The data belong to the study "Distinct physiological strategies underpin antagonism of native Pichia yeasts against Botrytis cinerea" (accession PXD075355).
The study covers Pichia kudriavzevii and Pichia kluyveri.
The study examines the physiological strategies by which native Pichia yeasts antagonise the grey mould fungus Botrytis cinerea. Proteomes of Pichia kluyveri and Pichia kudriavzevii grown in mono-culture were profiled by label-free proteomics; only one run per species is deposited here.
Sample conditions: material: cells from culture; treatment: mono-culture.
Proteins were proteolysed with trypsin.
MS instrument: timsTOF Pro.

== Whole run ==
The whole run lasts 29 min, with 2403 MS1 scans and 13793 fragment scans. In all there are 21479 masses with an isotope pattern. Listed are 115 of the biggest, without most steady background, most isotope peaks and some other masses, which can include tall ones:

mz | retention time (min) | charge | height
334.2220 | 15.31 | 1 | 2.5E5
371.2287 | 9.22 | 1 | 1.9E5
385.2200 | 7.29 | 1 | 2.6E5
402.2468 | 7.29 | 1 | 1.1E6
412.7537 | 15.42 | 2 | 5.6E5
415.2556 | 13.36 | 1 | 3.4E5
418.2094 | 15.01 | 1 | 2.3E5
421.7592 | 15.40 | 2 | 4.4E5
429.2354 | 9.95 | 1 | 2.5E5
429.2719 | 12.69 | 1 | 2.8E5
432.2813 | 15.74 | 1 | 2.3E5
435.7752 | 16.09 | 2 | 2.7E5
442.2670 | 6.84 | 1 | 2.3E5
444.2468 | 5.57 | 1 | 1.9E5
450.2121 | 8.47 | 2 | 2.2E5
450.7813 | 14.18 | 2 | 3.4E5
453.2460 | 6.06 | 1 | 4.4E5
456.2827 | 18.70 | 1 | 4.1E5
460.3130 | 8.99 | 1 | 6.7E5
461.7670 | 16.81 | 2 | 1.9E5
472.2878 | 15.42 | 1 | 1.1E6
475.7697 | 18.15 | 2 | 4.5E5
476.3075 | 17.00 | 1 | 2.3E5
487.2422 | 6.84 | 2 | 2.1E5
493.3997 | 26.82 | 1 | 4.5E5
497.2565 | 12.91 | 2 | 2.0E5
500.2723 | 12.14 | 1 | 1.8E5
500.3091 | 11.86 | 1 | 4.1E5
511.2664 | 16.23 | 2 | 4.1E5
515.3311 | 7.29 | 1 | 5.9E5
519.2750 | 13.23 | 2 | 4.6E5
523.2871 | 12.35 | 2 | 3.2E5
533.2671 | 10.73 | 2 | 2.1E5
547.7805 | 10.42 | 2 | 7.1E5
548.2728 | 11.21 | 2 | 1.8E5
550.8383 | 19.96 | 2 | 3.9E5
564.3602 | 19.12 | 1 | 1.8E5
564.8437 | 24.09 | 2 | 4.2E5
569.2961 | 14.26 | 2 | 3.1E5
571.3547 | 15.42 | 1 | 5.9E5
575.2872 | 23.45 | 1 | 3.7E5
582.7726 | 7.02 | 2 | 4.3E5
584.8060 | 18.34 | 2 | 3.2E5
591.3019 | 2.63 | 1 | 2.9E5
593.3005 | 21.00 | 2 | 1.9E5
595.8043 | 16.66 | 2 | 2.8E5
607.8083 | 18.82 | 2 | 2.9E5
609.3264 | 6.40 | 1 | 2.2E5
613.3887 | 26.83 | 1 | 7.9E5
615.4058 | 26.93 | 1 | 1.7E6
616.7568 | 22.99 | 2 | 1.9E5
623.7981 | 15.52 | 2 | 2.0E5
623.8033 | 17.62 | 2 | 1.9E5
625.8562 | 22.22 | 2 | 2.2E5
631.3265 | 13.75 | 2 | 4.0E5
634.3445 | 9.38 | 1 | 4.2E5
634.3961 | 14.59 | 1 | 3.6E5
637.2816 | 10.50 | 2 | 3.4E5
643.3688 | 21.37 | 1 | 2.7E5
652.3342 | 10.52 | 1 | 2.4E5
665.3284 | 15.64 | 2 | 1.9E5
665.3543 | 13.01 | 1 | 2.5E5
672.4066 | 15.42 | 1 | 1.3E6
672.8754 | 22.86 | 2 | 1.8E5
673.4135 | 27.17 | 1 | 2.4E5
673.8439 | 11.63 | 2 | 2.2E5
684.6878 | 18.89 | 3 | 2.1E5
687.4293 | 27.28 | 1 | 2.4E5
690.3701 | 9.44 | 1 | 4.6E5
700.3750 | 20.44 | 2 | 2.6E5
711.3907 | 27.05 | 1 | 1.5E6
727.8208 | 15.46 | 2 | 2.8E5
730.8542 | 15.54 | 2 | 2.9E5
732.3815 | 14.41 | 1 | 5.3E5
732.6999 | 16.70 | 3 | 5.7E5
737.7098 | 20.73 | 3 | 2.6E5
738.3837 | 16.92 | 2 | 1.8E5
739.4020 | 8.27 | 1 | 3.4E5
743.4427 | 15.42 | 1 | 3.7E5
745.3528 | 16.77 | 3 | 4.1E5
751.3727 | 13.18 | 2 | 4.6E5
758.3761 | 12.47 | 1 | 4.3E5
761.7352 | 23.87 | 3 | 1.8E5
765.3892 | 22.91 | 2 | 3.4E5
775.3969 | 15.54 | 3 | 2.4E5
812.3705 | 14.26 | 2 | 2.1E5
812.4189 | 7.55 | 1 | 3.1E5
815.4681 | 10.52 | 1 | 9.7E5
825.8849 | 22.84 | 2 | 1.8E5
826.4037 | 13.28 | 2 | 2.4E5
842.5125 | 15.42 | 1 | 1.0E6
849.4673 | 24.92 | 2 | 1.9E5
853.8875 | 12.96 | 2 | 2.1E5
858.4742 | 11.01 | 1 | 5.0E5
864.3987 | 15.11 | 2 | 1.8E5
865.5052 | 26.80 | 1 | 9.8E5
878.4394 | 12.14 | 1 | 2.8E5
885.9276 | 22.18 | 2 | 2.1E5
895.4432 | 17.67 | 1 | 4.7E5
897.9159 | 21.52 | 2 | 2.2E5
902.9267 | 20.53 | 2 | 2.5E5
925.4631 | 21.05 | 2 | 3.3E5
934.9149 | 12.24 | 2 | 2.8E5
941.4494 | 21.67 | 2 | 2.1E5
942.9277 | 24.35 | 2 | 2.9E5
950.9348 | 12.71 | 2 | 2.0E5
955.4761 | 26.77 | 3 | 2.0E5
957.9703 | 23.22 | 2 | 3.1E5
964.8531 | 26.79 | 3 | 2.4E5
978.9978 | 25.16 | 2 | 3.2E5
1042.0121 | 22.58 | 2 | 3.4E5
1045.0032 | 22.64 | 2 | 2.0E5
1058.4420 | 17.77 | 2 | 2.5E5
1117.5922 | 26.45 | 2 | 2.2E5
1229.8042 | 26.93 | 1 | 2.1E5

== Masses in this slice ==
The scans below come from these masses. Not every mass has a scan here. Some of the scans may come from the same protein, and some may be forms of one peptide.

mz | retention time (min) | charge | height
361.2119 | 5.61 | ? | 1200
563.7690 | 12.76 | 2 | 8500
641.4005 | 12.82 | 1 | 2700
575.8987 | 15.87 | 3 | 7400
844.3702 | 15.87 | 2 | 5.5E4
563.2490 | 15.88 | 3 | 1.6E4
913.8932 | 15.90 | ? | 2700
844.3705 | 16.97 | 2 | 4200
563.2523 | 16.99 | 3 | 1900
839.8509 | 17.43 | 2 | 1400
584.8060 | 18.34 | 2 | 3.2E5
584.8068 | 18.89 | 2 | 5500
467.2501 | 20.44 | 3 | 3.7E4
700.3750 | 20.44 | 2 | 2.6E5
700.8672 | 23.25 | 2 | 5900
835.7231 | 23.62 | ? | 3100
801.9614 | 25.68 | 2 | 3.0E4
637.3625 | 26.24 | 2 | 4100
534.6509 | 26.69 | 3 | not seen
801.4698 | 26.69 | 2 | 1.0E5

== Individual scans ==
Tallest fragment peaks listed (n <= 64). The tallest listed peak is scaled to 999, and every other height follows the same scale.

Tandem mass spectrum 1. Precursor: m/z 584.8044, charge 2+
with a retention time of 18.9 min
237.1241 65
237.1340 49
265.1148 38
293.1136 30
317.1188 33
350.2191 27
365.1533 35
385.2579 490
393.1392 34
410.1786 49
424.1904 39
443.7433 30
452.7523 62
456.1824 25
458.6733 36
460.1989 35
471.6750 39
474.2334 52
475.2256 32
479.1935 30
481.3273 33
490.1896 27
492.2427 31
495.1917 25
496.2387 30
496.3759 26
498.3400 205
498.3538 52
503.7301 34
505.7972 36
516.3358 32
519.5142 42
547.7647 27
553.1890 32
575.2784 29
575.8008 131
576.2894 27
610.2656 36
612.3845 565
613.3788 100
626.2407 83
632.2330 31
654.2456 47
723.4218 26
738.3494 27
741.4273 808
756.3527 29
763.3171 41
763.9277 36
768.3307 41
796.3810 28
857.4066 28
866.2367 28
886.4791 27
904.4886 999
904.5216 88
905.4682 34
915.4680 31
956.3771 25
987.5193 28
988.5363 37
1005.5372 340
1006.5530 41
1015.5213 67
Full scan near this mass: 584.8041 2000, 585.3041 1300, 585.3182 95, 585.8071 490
Fragment ions: 385.2579 [y3], 498.3400 [y4], 612.3845 [y5], 741.4273 [y6], 904.4886 [y7], 452.7523 [y7++], 1005.5372 [y8], 265.1148 [b2], 723.4218 [y6-H2O], 886.4791 [y7-H2O], 443.7433 [y7-H2O++], 987.5193 [y8-H2O], 654.2456 [b5-NH3], 237.1241 [a2], 575.8008 [p-H2O++], 576.2894 [p-NH3++], 293.1136 [int. YE]
Top candidate: YTYENLPLR
Confidence: 99%
Competing matches: -
Protein: candidapepsin (JL09_g3681, A0A099NYR4)

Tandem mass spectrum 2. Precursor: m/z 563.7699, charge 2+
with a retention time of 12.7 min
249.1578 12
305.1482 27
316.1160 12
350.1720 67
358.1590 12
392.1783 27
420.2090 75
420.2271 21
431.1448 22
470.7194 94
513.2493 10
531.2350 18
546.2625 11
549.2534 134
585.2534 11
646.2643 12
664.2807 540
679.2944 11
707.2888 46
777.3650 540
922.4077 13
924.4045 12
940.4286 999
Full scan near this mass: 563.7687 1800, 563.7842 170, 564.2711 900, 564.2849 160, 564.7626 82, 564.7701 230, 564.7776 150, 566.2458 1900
Fragment ions: 420.2090 [y4], 549.2534 [y5], 664.2807 [y6], 777.3650 [y7], 940.4286 [y8], 470.7194 [y8++], 350.1720 [b3], 646.2643 [y6-H2O], 316.1160 [int. DEA], 358.1590 [int. LDE], 431.1448 [int. DEAD]
Top candidate: SVYLDEADSK
Confidence: 99%
Competing matches: -
Protein: candidapepsin (JL09_g3681, A0A099NYR4)

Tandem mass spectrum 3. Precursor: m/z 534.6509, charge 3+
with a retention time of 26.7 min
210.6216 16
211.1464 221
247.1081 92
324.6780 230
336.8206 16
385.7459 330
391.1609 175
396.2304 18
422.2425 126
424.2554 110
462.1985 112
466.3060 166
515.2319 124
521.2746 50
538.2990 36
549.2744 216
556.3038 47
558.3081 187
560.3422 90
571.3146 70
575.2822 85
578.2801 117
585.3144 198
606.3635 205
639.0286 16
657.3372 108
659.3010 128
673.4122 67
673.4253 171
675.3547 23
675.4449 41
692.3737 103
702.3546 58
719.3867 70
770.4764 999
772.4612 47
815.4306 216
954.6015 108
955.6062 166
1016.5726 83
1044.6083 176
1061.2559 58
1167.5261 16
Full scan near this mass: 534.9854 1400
Fragment ions: 560.3422 [y5], 673.4253 [y6], 770.4764 [y7], 385.7459 [y7++], 954.6015 [y9], 549.2744 [b5], 247.1081 [b2-H2O], 702.3546 [b7-NH3], 815.4306 [b8-NH3], 521.2746 [a5], 211.1464 [int. LP], 424.2554 [int. PIVN]
Top candidate: YTGNIVALPIVNSLK
Confidence: 90%
Competing matches: -
Protein: candidapepsin (JL09_g3681, A0A099NYR4)

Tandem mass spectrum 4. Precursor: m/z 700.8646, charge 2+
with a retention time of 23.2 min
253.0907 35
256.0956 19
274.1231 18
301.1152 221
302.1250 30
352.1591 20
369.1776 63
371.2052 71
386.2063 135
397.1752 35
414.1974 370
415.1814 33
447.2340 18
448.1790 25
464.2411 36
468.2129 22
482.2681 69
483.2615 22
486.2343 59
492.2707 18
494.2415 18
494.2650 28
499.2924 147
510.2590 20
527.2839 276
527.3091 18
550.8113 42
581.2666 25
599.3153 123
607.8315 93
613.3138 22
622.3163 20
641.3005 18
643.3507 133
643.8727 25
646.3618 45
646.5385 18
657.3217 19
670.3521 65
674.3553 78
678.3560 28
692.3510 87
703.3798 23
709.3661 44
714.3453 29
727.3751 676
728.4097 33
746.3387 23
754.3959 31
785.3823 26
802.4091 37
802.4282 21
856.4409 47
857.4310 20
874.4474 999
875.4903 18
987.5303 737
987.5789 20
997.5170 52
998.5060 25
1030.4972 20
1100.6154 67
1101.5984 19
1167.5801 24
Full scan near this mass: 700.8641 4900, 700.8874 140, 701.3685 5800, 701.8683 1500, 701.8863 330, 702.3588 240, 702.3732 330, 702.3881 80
Fragment ions: 371.2052 [y3], 486.2343 [y4], 599.3153 [y5], 670.3521 [y6], 727.3751 [y7], 874.4474 [y8], 987.5303 [y9], 494.2650 [y9++], 1100.6154 [y10], 550.8113 [y10++], 607.8315 [y11++], 643.3507 [y12++], 301.1152 [b3], 414.1974 [b4], 527.2839 [b5], 674.3553 [b6], 802.4091 [b8], 1167.5801 [b11], 709.3661 [y7-H2O], 856.4409 [y8-H2O], 397.1752 [b4-NH3], 510.2590 [b5-NH3], 657.3217 [b6-NH3], 714.3453 [b7-NH3], 785.3823 [b8-NH3], 386.2063 [a4], 499.2924 [a5], 646.3618 [a6], 692.3510 [p-NH3++]
Top candidate: N(deam)ANILFGAIDHSK
Confidence: 99%
Competing matches: -
Protein: candidapepsin (JL09_g3681, A0A099NYR4)

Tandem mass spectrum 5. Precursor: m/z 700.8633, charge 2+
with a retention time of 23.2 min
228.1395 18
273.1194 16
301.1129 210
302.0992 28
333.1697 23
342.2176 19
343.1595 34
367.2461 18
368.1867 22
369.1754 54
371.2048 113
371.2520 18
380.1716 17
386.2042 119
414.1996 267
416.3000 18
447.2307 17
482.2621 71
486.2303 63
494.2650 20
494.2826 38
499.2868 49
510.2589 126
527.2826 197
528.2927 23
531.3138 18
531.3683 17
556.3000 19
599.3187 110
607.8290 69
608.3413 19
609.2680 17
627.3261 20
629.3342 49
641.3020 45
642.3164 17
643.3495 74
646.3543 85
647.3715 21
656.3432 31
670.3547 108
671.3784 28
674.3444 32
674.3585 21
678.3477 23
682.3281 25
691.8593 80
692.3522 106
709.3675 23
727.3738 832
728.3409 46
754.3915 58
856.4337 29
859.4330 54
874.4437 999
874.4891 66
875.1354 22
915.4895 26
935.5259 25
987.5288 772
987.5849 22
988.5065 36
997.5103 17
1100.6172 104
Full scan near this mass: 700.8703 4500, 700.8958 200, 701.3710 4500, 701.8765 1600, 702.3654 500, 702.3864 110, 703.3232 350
Same precursor as scan 4 and at about the same time. The peaks in common include that scan's y6, y7, y8, y9, y9++, y10, y11++ and y12++.
Fragment ions: 371.2048 [y3], 486.2303 [y4], 599.3187 [y5], 670.3547 [y6], 727.3738 [y7], 874.4437 [y8], 987.5288 [y9], 494.2650 [y9++], 1100.6172 [y10], 607.8290 [y11++], 643.3495 [y12++], 301.1129 [b3], 414.1996 [b4], 527.2826 [b5], 674.3444 [b6], 915.4895 [b9], 709.3675 [y7-H2O], 856.4337 [y8-H2O], 510.2589 [b5-NH3], 656.3432 [b6-H2O], 273.1194 [a3], 386.2042 [a4], 499.2868 [a5], 646.3543 [a6], 691.8593 [p-H2O++], 692.3522 [p-NH3++]
Top candidate: N(deam)ANILFGAIDHSK
Confidence: 99%
Competing matches: -
Protein: candidapepsin (JL09_g3681, A0A099NYR4)

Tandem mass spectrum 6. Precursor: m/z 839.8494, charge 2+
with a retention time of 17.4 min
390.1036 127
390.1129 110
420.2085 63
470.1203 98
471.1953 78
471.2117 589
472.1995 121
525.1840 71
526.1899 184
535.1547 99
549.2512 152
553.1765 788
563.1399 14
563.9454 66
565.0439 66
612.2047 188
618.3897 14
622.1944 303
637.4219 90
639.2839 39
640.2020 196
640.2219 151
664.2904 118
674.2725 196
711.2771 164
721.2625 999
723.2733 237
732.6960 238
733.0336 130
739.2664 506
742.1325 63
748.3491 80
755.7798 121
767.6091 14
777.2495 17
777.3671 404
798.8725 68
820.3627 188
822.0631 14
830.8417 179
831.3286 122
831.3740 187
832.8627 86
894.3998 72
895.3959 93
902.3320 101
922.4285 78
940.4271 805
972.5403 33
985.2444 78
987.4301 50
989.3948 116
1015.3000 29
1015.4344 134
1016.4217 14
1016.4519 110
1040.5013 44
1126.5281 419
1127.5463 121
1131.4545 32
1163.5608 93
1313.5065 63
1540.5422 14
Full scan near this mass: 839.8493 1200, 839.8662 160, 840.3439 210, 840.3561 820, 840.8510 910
Against scan 2, this peptide measures about 552.16 Da heavier. The peaks in common include scan 2's y4, y5, y6, y7 and y8. Moved by the same mass: that scan's b3 to 902.3320 (b7 here).
Fragment ions: 420.2085 [y4], 549.2512 [y5], 664.2904 [y6], 777.3671 [y7], 940.4271 [y8], 1126.5281 [y10], 390.1036 [b3], 553.1765 [b4], 640.2020 [b5], 739.2664 [b6], 902.3320 [b7], 1015.4344 [b8], 723.2733 [b12++], 922.4285 [y8-H2O], 535.1547 [b4-H2O], 622.1944 [b5-H2O], 721.2625 [b6-H2O], 612.2047 [a5], 711.2771 [a6], 987.4301 [a8], 830.8417 [p-H2O++], 831.3286 [p-NH3++]
Top candidate: HTC(triox)YSVYLDEADSK
Confidence: 85%
Competing matches: -
Protein: candidapepsin (JL09_g3681, A0A099NYR4)

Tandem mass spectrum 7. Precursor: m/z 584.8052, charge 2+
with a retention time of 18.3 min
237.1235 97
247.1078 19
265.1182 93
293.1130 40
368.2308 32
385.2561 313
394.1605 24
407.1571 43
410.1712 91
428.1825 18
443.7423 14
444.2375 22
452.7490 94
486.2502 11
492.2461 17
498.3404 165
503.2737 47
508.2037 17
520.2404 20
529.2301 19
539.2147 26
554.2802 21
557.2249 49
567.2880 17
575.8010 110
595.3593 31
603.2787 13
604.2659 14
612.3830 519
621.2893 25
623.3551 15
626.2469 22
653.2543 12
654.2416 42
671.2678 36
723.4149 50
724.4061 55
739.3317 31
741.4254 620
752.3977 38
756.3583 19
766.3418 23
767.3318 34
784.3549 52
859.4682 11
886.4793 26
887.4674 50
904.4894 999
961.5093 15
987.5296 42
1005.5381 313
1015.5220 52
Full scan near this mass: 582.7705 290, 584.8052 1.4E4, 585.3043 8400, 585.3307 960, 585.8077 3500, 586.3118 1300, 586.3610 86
The same precursor as scan 1. Recurring here: scan 1's b2, y3, y4, y5, y6, y7, y7++ and y8.
Fragment ions: 385.2561 [y3], 498.3404 [y4], 612.3830 [y5], 741.4254 [y6], 904.4894 [y7], 452.7490 [y7++], 1005.5381 [y8], 503.2737 [y8++], 265.1182 [b2], 428.1825 [b3], 557.2249 [b4], 671.2678 [b5], 784.3549 [b6], 368.2308 [y3-NH3], 595.3593 [y5-NH3], 723.4149 [y6-H2O], 724.4061 [y6-NH3], 886.4793 [y7-H2O], 887.4674 [y7-NH3], 443.7423 [y7-H2O++], 444.2375 [y7-NH3++], 987.5296 [y8-H2O], 247.1078 [b2-H2O], 410.1712 [b3-H2O], 539.2147 [b4-H2O], 653.2543 [b5-H2O], 654.2416 [b5-NH3], 766.3418 [b6-H2O], 767.3318 [b6-NH3], 237.1235 [a2], 529.2301 [a4], 756.3583 [a6], 575.8010 [p-H2O++], 293.1130 [int. YE], 394.1605 [int. TYE], 407.1571 [int. YEN], 508.2037 [int. TYEN], 520.2404 [int. YENL]
Top candidate: YTYENLPLR
Confidence: 99%
Competing matches: -
Protein: candidapepsin (JL09_g3681, A0A099NYR4)

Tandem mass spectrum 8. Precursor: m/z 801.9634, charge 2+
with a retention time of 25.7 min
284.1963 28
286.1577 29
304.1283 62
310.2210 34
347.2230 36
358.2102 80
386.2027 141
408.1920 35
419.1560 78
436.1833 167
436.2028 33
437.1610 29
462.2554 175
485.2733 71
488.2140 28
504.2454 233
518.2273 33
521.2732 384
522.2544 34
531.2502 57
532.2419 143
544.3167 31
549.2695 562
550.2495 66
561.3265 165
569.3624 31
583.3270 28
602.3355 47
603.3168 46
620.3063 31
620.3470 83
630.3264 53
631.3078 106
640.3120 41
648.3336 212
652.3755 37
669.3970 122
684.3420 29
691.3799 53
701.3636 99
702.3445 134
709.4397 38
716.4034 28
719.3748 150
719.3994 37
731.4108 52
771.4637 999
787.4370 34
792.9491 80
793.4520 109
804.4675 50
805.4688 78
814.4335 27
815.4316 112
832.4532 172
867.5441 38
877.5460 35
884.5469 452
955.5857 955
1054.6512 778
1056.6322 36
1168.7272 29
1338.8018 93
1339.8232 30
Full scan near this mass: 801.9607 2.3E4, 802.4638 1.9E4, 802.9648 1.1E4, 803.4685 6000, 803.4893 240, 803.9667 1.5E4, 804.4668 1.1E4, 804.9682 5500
Compared with scan 3, this peptide measures about 0.98 Da heavier. Recurring here: that scan's b5. Moved by the same mass: scan 3's y5 to 561.3265, y7 to 771.4637, y9 to 955.5857.
Fragment ions: 462.2554 [y4], 561.3265 [y5], 771.4637 [y7], 884.5469 [y8], 955.5857 [y9], 1054.6512 [y10], 1338.8018 [y13], 436.1833 [b4], 549.2695 [b5], 648.3336 [b6], 719.3748 [b7], 832.4532 [b8], 304.1283 [b3-H2O], 419.1560 [b4-NH3], 532.2419 [b5-NH3], 630.3264 [b6-H2O], 631.3078 [b6-NH3], 701.3636 [b7-H2O], 702.3445 [b7-NH3], 815.4316 [b8-NH3], 408.1920 [a4], 521.2732 [a5], 691.3799 [a7], 804.4675 [a8], 792.9491 [p-H2O++], 793.4520 [p-NH3++], 284.1963 [int. IVA], 386.2027 [int. TGNI]
Top candidate: YTGNIVALPIVN(deam)SLK
Confidence: 98%
Competing matches: -
Protein: candidapepsin (JL09_g3681, A0A099NYR4)

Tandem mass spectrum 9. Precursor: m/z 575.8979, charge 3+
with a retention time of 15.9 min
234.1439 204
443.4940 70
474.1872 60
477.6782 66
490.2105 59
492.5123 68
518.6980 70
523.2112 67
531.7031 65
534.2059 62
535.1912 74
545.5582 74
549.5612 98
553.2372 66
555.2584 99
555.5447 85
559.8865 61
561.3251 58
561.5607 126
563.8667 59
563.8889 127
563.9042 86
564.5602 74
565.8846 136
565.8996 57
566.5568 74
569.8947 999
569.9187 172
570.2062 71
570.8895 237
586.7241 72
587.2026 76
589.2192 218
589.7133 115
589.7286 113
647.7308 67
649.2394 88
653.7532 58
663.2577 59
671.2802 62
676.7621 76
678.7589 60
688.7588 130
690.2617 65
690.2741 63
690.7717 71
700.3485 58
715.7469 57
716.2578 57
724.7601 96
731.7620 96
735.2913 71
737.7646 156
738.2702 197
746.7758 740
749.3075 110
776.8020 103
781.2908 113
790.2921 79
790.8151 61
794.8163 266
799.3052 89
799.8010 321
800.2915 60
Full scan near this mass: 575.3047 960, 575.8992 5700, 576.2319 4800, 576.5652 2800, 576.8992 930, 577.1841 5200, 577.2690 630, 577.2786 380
Fragment ions: no assignments
Top candidate: no reliable match

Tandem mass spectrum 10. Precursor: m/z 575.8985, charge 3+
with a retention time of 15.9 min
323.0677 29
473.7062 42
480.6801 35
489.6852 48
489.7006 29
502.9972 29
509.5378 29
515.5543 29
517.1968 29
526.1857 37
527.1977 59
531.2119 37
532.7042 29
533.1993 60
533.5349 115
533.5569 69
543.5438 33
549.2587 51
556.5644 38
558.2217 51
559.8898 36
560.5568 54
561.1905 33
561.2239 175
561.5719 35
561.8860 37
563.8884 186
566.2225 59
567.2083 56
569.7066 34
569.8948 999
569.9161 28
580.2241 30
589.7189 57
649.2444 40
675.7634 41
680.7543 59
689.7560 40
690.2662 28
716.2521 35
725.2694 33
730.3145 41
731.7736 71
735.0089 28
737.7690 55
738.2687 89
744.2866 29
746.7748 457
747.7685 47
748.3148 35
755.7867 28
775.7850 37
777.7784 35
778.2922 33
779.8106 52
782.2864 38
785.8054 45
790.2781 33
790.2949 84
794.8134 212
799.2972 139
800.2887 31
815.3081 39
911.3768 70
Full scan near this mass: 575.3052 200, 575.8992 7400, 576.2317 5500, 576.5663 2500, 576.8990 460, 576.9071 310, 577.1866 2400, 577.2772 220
Fragment ions: 549.2587 [y5], 815.3081 [y7], 489.6852 [y8++], 744.2866 [y12++], 794.8134 [y13++], 649.2444 [b5], 748.3148 [b6], 911.3768 [b7], 746.7748 [b12++], 790.2949 [b13++], 480.6801 [y8-H2O++], 785.8054 [y13-H2O++], 580.2241 [b9-H2O++], 737.7690 [b12-H2O++], 569.8948 [p-H2O+++], 738.2687 [b12-H2O++ isotope]
Top candidate: HTC(cam)YSVYLDEADSK and a calcium ion in place of two protons (+37.947 Da), position not fixed by the fragments
Confidence: 90%
Competing matches: -
Protein: candidapepsin (JL09_g3681, A0A099NYR4)

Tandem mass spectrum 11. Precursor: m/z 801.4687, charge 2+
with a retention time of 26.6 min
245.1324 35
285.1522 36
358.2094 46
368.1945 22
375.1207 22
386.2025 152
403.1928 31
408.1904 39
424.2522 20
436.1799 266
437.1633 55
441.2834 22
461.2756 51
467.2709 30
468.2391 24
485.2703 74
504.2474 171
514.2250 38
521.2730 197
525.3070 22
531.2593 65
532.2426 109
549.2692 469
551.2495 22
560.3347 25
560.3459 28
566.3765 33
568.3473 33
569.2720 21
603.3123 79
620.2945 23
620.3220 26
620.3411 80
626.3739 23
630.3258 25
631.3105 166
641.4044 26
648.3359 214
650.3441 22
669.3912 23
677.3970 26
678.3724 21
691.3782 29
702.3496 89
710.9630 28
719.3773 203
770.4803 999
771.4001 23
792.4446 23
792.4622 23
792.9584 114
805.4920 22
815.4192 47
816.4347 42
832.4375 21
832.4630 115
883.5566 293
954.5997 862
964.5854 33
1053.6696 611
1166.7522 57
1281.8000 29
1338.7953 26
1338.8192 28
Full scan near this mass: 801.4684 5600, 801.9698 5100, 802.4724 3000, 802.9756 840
The same neutral mass as scan 3, in a different charge state and at about the same time. The peaks in common include that scan's b5, y5, y7 and y9.
Fragment ions: 461.2756 [y4], 560.3347 [y5], 770.4803 [y7], 883.5566 [y8], 954.5997 [y9], 1053.6696 [y10], 1166.7522 [y11], 436.1799 [b4], 549.2692 [b5], 648.3359 [b6], 719.3773 [b7], 832.4630 [b8], 531.2593 [b5-H2O], 532.2426 [b5-NH3], 630.3258 [b6-H2O], 631.3105 [b6-NH3], 702.3496 [b7-NH3], 815.4192 [b8-NH3], 408.1904 [a4], 521.2730 [a5], 620.3411 [a6], 691.3782 [a7], 792.4622 [p-H2O++], 792.9584 [p-NH3++], 386.2025 [int. TGNI]
Top candidate: YTGNIVALPIVNSLK
Confidence: 99%
Competing matches: -
Protein: candidapepsin (JL09_g3681, A0A099NYR4)

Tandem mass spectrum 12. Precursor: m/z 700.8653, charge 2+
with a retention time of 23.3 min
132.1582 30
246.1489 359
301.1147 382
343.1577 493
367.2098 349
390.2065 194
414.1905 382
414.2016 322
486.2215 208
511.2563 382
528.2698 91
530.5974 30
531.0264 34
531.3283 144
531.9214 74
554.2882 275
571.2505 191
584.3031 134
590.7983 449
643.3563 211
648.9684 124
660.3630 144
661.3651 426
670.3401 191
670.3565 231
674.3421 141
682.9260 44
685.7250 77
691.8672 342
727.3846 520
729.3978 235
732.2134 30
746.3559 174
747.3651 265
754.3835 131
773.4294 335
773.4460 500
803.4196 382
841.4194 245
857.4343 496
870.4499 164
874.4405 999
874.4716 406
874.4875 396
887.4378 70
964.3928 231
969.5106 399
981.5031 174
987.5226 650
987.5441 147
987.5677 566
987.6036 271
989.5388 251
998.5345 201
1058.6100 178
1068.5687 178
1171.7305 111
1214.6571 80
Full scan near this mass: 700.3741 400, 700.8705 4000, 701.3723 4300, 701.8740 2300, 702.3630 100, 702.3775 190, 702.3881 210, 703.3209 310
The same precursor as scan 4 and at about the same time. Recurring here: scan 4's b3, b4, b6, y6, y7, y8, y9 and y12++.
Fragment ions: 486.2215 [y4], 670.3565 [y6], 727.3846 [y7], 874.4405 [y8], 987.5226 [y9], 1214.6571 [y11], 643.3563 [y12++], 301.1147 [b3], 414.2016 [b4], 674.3421 [b6], 584.3031 [b11++], 969.5106 [y9-H2O], 691.8672 [p-H2O++]
Top candidate: N(deam)ANILFGAIDHSK
Confidence: 95%
Competing matches: -
Protein: candidapepsin (JL09_g3681, A0A099NYR4)

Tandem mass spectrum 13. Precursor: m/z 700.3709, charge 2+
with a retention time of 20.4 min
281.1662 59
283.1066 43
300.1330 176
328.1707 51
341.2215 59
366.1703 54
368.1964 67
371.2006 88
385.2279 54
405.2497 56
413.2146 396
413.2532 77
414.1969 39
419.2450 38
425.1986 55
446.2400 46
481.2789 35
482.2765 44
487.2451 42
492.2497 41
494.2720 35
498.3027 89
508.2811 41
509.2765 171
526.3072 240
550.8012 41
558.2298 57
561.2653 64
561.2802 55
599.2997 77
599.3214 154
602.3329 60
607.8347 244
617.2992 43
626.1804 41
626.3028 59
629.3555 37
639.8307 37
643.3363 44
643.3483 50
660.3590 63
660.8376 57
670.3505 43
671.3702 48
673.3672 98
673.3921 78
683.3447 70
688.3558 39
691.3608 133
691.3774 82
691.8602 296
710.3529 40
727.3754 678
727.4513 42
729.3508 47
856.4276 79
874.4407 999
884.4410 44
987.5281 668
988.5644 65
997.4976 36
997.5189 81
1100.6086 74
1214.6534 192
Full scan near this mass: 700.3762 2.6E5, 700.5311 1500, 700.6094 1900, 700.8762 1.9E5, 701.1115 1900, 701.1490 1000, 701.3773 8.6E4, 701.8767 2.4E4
Against scan 5, this peptide measures about 0.98 Da lighter. Recurring here: scan 5's y6, y7, y8, y9, y9++, y10, y11++ and y12++. Moved by the same mass: scan 5's b3 to 300.1330, b4 to 413.2146, b5 to 526.3072, b6 to 673.3672.
Fragment ions: 371.2006 [y3], 599.3214 [y5], 670.3505 [y6], 727.3754 [y7], 874.4407 [y8], 987.5281 [y9], 494.2720 [y9++], 1100.6086 [y10], 550.8012 [y10++], 1214.6534 [y11], 607.8347 [y11++], 643.3483 [y12++], 300.1330 [b3], 413.2146 [b4], 526.3072 [b5], 673.3672 [b6], 710.3529 [y7-NH3], 856.4276 [y8-H2O], 283.1066 [b3-NH3], 508.2811 [b5-H2O], 509.2765 [b5-NH3], 498.3027 [a5], 691.3608 [p-H2O++], 691.8602 [p-NH3++], 341.2215 [int. NIL]
Top candidate: NANILFGAIDHSK
Confidence: 99%
Competing matches: -
Protein: candidapepsin (JL09_g3681, A0A099NYR4)

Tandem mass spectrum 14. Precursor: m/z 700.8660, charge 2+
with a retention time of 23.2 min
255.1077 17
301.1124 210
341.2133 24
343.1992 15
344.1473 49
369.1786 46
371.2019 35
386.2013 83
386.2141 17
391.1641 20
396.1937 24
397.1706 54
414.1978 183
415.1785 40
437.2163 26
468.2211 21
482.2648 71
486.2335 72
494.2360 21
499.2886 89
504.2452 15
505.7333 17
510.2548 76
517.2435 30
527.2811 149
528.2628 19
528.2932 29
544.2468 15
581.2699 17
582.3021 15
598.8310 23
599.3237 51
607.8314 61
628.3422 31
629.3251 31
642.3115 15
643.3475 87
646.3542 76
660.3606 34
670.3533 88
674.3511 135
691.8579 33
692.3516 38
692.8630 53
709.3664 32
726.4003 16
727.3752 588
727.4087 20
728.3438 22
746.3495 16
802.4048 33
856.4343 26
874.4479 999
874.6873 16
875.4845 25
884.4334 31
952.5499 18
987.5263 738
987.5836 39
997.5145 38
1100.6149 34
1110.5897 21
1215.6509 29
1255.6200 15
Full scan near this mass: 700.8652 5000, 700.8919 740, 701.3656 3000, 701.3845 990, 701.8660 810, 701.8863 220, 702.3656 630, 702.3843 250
The same precursor as scan 12 and at about the same time. Shared peaks include scan 12's b4, b6, y4, y6, y7, y8, y9 and y12++.
Fragment ions: 371.2019 [y3], 486.2335 [y4], 599.3237 [y5], 670.3533 [y6], 727.3752 [y7], 874.4479 [y8], 987.5263 [y9], 1100.6149 [y10], 607.8314 [y11++], 643.3475 [y12++], 301.1124 [b3], 414.1978 [b4], 527.2811 [b5], 674.3511 [b6], 802.4048 [b8], 468.2211 [y4-H2O], 709.3664 [y7-H2O], 856.4343 [y8-H2O], 598.8310 [y11-H2O++], 396.1937 [b4-H2O], 397.1706 [b4-NH3], 510.2548 [b5-NH3], 386.2013 [a4], 499.2886 [a5], 646.3542 [a6], 691.8579 [p-H2O++], 692.3516 [p-NH3++], 437.2163 [int. AIDH]
Top candidate: N(deam)ANILFGAIDHSK
Confidence: 98%
Competing matches: -
Protein: candidapepsin (JL09_g3681, A0A099NYR4)

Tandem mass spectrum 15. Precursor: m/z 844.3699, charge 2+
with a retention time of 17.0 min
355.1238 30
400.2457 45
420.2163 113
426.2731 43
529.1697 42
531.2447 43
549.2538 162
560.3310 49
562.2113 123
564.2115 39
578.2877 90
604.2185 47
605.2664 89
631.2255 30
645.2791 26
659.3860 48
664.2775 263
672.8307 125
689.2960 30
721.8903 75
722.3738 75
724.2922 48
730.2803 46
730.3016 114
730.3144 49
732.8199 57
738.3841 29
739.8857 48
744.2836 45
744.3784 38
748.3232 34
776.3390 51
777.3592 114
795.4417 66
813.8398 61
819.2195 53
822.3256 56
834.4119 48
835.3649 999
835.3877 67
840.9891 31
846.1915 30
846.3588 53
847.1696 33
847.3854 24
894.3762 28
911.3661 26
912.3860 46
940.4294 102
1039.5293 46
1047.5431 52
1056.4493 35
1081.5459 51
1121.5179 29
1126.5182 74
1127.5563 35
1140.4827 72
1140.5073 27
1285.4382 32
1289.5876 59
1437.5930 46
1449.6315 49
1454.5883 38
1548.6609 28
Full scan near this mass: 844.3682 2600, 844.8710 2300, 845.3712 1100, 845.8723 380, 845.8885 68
Against scan 6, the neutral mass is about 9.04 Da heavier. Shared peaks include that scan's y4, y5, y6, y7, y8 and y10. Moved by the same mass: scan 6's b4 to 562.2113, b6 to 748.3232, b7 to 911.3661.
Fragment ions: 420.2163 [y4], 549.2538 [y5], 664.2775 [y6], 777.3592 [y7], 940.4294 [y8], 1126.5182 [y10], 1289.5876 [y11], 1449.6315 [y12], 562.2113 [b4], 748.3232 [b6], 911.3661 [b7], 1454.5883 [b12], 531.2447 [y5-H2O], 631.2255 [b5-H2O], 730.3016 [b6-H2O], 835.3649 [p-H2O++]
Top candidate: HTC(cam)YSVYLDEADSK
Confidence: 99%
Competing matches: -
Protein: candidapepsin (JL09_g3681, A0A099NYR4)

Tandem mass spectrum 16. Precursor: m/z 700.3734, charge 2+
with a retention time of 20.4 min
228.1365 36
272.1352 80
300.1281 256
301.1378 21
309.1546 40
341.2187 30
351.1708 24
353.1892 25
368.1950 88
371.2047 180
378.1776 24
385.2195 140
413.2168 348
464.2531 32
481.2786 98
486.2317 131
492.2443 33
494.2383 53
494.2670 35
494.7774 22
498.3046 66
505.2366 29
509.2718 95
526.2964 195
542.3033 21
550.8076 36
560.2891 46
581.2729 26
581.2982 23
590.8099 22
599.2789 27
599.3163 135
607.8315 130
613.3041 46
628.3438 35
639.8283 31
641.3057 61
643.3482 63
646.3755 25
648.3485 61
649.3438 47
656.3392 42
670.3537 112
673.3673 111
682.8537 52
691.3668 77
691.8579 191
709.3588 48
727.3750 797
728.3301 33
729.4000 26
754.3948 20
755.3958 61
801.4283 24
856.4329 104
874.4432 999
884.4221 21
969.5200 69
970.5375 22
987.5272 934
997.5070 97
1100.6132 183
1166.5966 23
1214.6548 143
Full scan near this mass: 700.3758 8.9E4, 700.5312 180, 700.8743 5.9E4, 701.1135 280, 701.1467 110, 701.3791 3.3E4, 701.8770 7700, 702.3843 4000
The same precursor as scan 13 and at about the same time. Shared peaks include scan 13's y8, y9, y9++, y10, y10++, y11, y11++ and y12++.
Fragment ions: 371.2047 [y3], 486.2317 [y4], 599.3163 [y5], 670.3537 [y6], 727.3750 [y7], 874.4432 [y8], 987.5272 [y9], 494.2670 [y9++], 1100.6132 [y10], 550.8076 [y10++], 1214.6548 [y11], 607.8315 [y11++], 643.3482 [y12++], 300.1281 [b3], 413.2168 [b4], 526.2964 [b5], 673.3673 [b6], 801.4283 [b8], 1166.5966 [b11], 709.3588 [y7-H2O], 856.4329 [y8-H2O], 969.5200 [y9-H2O], 509.2718 [b5-NH3], 656.3392 [b6-NH3], 272.1352 [a3], 385.2195 [a4], 498.3046 [a5], 691.3668 [p-H2O++], 691.8579 [p-NH3++], 228.1365 [int. NI], 341.2187 [int. NIL]
Top candidate: NANILFGAIDHSK
Confidence: 99%
Competing matches: -
Protein: candidapepsin (JL09_g3681, A0A099NYR4)

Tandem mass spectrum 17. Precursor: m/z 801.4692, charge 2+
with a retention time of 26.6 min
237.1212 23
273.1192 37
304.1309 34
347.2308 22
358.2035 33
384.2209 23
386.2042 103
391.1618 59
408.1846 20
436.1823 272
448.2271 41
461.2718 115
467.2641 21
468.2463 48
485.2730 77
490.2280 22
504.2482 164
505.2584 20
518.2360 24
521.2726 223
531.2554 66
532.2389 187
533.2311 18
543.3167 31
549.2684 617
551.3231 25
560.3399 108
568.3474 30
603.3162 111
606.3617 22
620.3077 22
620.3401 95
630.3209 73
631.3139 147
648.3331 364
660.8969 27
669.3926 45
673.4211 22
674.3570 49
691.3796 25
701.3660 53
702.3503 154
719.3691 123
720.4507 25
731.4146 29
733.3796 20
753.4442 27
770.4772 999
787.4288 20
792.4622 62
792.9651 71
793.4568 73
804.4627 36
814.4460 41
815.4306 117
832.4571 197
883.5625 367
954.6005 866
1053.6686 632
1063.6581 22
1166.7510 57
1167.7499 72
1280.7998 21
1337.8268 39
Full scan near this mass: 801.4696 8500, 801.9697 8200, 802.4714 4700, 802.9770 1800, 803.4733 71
Same precursor as scan 11 and at about the same time. The peaks in common include that scan's b8, y4, y5, y7, y8, y9, y10 and y11.
Fragment ions: 347.2308 [y3], 461.2718 [y4], 560.3399 [y5], 673.4211 [y6], 770.4772 [y7], 883.5625 [y8], 954.6005 [y9], 1053.6686 [y10], 1166.7510 [y11], 1280.7998 [y12], 1337.8268 [y13], 436.1823 [b4], 549.2684 [b5], 648.3331 [b6], 719.3691 [b7], 832.4571 [b8], 543.3167 [y5-NH3], 753.4442 [y7-NH3], 660.8969 [y13-NH3++], 304.1309 [b3-H2O], 531.2554 [b5-H2O], 532.2389 [b5-NH3], 630.3209 [b6-H2O], 631.3139 [b6-NH3], 701.3660 [b7-H2O], 702.3503 [b7-NH3], 814.4460 [b8-H2O], 815.4306 [b8-NH3], 237.1212 [a2], 408.1846 [a4], 521.2726 [a5], 620.3401 [a6], 691.3796 [a7], 804.4627 [a8], 792.4622 [p-H2O++], 273.1192 [int. TGN], 386.2042 [int. TGNI], 792.9651 [p-H2O++ isotope], 1167.7499 [y11 isotope]
Top candidate: YTGNIVALPIVNSLK
Confidence: 99%
Competing matches: -
Protein: candidapepsin (JL09_g3681, A0A099NYR4)

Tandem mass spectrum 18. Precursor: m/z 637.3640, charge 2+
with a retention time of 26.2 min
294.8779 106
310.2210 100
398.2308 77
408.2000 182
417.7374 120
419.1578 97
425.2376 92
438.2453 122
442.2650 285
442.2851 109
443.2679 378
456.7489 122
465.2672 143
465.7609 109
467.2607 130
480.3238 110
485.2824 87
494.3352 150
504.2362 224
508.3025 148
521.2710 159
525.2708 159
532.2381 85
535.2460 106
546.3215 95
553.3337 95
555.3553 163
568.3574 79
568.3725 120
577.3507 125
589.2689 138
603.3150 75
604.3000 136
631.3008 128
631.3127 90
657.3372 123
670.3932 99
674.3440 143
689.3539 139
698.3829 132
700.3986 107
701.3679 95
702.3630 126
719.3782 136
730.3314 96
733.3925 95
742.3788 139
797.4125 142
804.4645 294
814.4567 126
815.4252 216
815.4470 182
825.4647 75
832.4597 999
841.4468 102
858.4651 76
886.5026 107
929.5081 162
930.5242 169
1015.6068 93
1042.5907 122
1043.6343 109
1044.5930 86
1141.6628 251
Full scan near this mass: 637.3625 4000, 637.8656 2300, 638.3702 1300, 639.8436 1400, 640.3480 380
Compared with scan 11, the neutral mass is about 328.21 Da lighter. Shared peaks include that scan's b7 and b8. Shifted by that mass: scan 11's y7 to 442.2650 (y4 here), y8 to 555.3553 (y5 here).
Fragment ions: 442.2650 [y4], 555.3553 [y5], 719.3782 [b7], 832.4597 [b8], 929.5081 [b9], 1042.5907 [b10], 1141.6628 [b11], 425.2376 [y4-NH3], 419.1578 [b4-NH3], 532.2381 [b5-NH3], 631.3127 [b6-NH3], 701.3679 [b7-H2O], 814.4567 [b8-H2O], 815.4252 [b8-NH3], 804.4645 [a8]
Top candidate: YTGNIVALPIVN
Confidence: 80%
Competing matches: -
Protein: candidapepsin (JL09_g3681, A0A099NYR4), if the peptide is right

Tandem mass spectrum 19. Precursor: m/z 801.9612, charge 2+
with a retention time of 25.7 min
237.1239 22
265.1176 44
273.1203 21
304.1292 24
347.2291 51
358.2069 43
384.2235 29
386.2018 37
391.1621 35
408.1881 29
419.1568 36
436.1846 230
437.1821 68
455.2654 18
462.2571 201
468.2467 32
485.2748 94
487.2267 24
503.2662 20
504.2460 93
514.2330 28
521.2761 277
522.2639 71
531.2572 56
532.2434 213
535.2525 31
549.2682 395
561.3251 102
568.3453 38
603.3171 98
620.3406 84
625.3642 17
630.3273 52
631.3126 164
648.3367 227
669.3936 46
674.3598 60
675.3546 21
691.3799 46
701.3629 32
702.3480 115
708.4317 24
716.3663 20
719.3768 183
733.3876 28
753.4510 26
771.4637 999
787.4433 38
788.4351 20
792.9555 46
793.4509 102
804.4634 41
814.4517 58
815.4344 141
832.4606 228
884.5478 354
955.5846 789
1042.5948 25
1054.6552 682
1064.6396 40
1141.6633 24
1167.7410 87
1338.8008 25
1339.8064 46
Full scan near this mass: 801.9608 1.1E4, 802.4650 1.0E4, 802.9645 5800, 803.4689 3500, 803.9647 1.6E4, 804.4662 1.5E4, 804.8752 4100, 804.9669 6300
Same precursor as scan 8 and at about the same time. Recurring here: scan 8's b8, y4, y5, y7, y8, y9, y10 and y13.
Fragment ions: 347.2291 [y3], 462.2571 [y4], 561.3251 [y5], 771.4637 [y7], 884.5478 [y8], 955.5846 [y9], 1054.6552 [y10], 1167.7410 [y11], 1338.8008 [y13], 265.1176 [b2], 436.1846 [b4], 549.2682 [b5], 648.3367 [b6], 719.3768 [b7], 832.4606 [b8], 1042.5948 [b10], 1141.6633 [b11], 753.4510 [y7-H2O], 304.1292 [b3-H2O], 419.1568 [b4-NH3], 531.2572 [b5-H2O], 532.2434 [b5-NH3], 630.3273 [b6-H2O], 631.3126 [b6-NH3], 701.3629 [b7-H2O], 702.3480 [b7-NH3], 814.4517 [b8-H2O], 815.4344 [b8-NH3], 237.1239 [a2], 408.1881 [a4], 521.2761 [a5], 620.3406 [a6], 691.3799 [a7], 804.4634 [a8], 792.9555 [p-H2O++], 793.4509 [p-NH3++], 273.1203 [int. TGN], 384.2235 [int. GNIV], 386.2018 [int. TGNI]
Top candidate: YTGNIVALPIVN(deam)SLK
Confidence: 99%
Competing matches: -
Protein: candidapepsin (JL09_g3681, A0A099NYR4)

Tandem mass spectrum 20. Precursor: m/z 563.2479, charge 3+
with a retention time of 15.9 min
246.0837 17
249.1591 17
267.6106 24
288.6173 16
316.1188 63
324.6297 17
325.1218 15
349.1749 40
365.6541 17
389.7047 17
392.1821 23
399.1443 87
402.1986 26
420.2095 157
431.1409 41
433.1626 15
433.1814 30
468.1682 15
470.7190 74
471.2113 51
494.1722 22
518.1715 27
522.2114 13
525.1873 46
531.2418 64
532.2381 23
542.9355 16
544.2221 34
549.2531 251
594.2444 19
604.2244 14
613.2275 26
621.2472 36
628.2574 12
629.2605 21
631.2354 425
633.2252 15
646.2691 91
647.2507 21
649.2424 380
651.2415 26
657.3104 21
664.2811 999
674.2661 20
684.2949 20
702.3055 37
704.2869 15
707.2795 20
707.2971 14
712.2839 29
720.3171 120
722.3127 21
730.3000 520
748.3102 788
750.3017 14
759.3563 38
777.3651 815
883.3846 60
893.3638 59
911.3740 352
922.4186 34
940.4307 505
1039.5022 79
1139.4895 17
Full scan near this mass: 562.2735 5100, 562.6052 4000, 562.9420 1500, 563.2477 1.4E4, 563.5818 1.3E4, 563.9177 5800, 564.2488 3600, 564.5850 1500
The same neutral mass as scan 15, at another charge. The peaks in common include scan 15's b6, b7, y4, y5, y6, y7 and y8.
Fragment ions: 349.1749 [y3], 420.2095 [y4], 549.2531 [y5], 664.2811 [y6], 777.3651 [y7], 940.4307 [y8], 470.7190 [y8++], 1039.5022 [y9], 399.1443 [b3], 649.2424 [b5], 325.1218 [b5++], 748.3102 [b6], 911.3740 [b7], 1139.4895 [b9], 402.1986 [y4-H2O], 531.2418 [y5-H2O], 646.2691 [y6-H2O], 647.2507 [y6-NH3], 759.3563 [y7-H2O], 922.4186 [y8-H2O], 631.2354 [b5-H2O], 316.1188 [b5-H2O++], 730.3000 [b6-H2O], 365.6541 [b6-H2O++], 893.3638 [b7-H2O], 621.2472 [a5], 720.3171 [a6], 883.3846 [a7], 392.1821 [int. YLD], 431.1409 [int. DEAD]
Top candidate: HTC(cam)YSVYLDEADSK
Confidence: 99%
Competing matches: -
Protein: candidapepsin (JL09_g3681, A0A099NYR4)

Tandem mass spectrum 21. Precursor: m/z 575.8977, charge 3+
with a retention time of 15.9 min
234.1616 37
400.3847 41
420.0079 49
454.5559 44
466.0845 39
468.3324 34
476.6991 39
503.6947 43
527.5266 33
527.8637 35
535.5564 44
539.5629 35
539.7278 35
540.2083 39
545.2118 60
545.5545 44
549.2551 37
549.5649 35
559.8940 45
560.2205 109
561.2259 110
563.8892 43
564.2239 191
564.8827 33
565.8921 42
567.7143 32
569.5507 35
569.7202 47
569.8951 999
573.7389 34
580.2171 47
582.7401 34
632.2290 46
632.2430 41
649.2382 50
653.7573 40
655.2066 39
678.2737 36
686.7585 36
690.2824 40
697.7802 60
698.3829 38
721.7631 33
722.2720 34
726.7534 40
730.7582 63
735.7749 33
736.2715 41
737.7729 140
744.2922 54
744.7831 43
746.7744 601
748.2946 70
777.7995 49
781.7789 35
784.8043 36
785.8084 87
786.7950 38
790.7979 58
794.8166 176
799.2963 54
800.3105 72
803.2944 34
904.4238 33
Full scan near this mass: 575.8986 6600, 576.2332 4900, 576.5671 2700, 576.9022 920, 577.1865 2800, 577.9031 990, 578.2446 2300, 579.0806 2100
The same precursor as scan 10 and at about the same time. Recurring here: scan 10's b5, b12++, y5, y12++ and y13++.
Fragment ions: 549.2551 [y5], 582.7401 [y10++], 744.2922 [y12++], 794.8166 [y13++], 649.2382 [b5], 748.2946 [b6], 746.7744 [b12++], 573.7389 [y10-H2O++], 735.7749 [y12-NH3++], 785.8084 [y13-H2O++], 580.2171 [b9-H2O++], 737.7729 [b12-H2O++], 569.8951 [p-H2O+++], 736.2715 [y12-NH3++ isotope]
Top candidate: HTC(cam)YSVYLDEADSK and a calcium ion in place of two protons (+37.947 Da), position not fixed by the fragments
Confidence: 80%
Competing matches: -
Protein: candidapepsin (JL09_g3681, A0A099NYR4), if the peptide is right

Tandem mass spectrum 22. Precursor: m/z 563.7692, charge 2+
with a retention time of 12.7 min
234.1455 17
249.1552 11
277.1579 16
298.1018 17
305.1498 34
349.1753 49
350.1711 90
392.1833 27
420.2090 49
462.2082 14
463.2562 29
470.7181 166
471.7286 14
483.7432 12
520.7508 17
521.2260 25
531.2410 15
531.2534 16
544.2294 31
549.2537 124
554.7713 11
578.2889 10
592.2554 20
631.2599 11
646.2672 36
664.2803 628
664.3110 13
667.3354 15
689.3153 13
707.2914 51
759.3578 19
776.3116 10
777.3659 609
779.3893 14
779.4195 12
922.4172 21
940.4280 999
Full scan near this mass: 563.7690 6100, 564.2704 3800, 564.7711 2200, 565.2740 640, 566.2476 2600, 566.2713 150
The same precursor as scan 2 and at about the same time. Recurring here: that scan's b3, y4, y5, y6, y7, y8 and y8++.
Fragment ions: 234.1455 [y2], 349.1753 [y3], 420.2090 [y4], 549.2537 [y5], 664.2803 [y6], 777.3659 [y7], 940.4280 [y8], 470.7181 [y8++], 350.1711 [b3], 463.2562 [b4], 578.2889 [b5], 531.2410 [y5-H2O], 646.2672 [y6-H2O], 759.3578 [y7-H2O], 922.4172 [y8-H2O], 462.2082 [y8-NH3++], 689.3153 [b6-H2O], 277.1579 [int. YL], 392.1833 [int. YLD], 521.2260 [int. YLDE]
Top candidate: SVYLDEADSK
Confidence: 99%
Competing matches: -
Protein: candidapepsin (JL09_g3681, A0A099NYR4)

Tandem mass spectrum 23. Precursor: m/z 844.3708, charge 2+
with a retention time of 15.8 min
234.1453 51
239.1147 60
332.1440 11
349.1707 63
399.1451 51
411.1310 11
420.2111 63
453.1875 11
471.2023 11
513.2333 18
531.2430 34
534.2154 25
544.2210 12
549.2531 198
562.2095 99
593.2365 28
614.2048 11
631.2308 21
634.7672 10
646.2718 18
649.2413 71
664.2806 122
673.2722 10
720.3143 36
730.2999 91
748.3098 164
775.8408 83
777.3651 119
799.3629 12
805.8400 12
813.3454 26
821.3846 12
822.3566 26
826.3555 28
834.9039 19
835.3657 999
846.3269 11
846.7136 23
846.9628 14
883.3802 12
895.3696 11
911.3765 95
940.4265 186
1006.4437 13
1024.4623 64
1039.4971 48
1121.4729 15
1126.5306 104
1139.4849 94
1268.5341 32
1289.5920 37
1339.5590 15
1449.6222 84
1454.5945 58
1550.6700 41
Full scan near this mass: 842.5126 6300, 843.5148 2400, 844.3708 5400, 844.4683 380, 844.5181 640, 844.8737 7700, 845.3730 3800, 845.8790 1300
The same precursor as scan 15. Shared peaks include that scan's y4, y5, y6, y7, y8, y10, y11 and y12.
Fragment ions: 234.1453 [y2], 349.1707 [y3], 420.2111 [y4], 549.2531 [y5], 664.2806 [y6], 777.3651 [y7], 940.4265 [y8], 1039.4971 [y9], 1126.5306 [y10], 1289.5920 [y11], 1449.6222 [y12], 1550.6700 [y13], 775.8408 [y13++], 239.1147 [b2], 399.1451 [b3], 562.2095 [b4], 649.2413 [b5], 748.3098 [b6], 911.3765 [b7], 1024.4623 [b8], 1139.4849 [b9], 1268.5341 [b10], 634.7672 [b10++], 1339.5590 [b11], 1454.5945 [b12], 332.1440 [y3-NH3], 531.2430 [y5-H2O], 646.2718 [y6-H2O], 631.2308 [b5-H2O], 730.2999 [b6-H2O], 1006.4437 [b8-H2O], 1121.4729 [b9-H2O], 534.2154 [a4], 720.3143 [a6], 883.3802 [a7], 835.3657 [p-H2O++], 411.1310 [int. C(cam)YS], 513.2333 [int. YSVY]
Top candidate: HTC(cam)YSVYLDEADSK
Confidence: 99%
Competing matches: -
Protein: candidapepsin (JL09_g3681, A0A099NYR4)

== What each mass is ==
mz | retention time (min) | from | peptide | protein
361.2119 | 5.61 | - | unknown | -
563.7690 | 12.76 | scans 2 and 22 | SVYLDEADSK | candidapepsin (A0A099NYR4)
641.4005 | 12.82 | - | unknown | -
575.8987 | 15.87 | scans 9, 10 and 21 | HTC(cam)YSVYLDEADSK plus a calcium ion in place of two protons (+37.947 Da), site not determined | candidapepsin (A0A099NYR4)
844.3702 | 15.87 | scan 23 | HTC(cam)YSVYLDEADSK | candidapepsin (A0A099NYR4)
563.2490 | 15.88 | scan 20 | HTC(cam)YSVYLDEADSK | candidapepsin (A0A099NYR4)
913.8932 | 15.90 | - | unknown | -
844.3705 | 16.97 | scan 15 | HTC(cam)YSVYLDEADSK | candidapepsin (A0A099NYR4)
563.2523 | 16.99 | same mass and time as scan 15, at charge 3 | HTC(cam)YSVYLDEADSK | candidapepsin (A0A099NYR4)
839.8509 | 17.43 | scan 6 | HTC(triox)YSVYLDEADSK | candidapepsin (A0A099NYR4)
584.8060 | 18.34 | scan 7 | YTYENLPLR | candidapepsin (A0A099NYR4)
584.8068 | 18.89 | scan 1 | YTYENLPLR | candidapepsin (A0A099NYR4)
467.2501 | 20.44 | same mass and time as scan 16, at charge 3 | NANILFGAIDHSK | candidapepsin (A0A099NYR4)
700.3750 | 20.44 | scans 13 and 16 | NANILFGAIDHSK | candidapepsin (A0A099NYR4)
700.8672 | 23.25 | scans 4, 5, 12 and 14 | N(deam)ANILFGAIDHSK | candidapepsin (A0A099NYR4)
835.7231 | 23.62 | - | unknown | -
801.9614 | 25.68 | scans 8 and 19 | YTGNIVALPIVN(deam)SLK | candidapepsin (A0A099NYR4)
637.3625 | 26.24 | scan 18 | YTGNIVALPIVN (uncertain) | candidapepsin (A0A099NYR4), if the peptide is right
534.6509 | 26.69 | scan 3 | YTGNIVALPIVNSLK | candidapepsin (A0A099NYR4)
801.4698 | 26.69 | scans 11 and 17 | YTGNIVALPIVNSLK | candidapepsin (A0A099NYR4)

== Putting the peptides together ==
- Scans 1, 2, 3, 4, 5, 6, 7, 8, 10, 11, 12, 13, 14, 15, 16, 17, 19, 20, 22 and 23: 5 peptides of candidapepsin (JL09_g3681, A0A099NYR4). These scans cover residues 241-249 and 258-299 of its 1325 residues. Scans 18 and 21 may belong here too.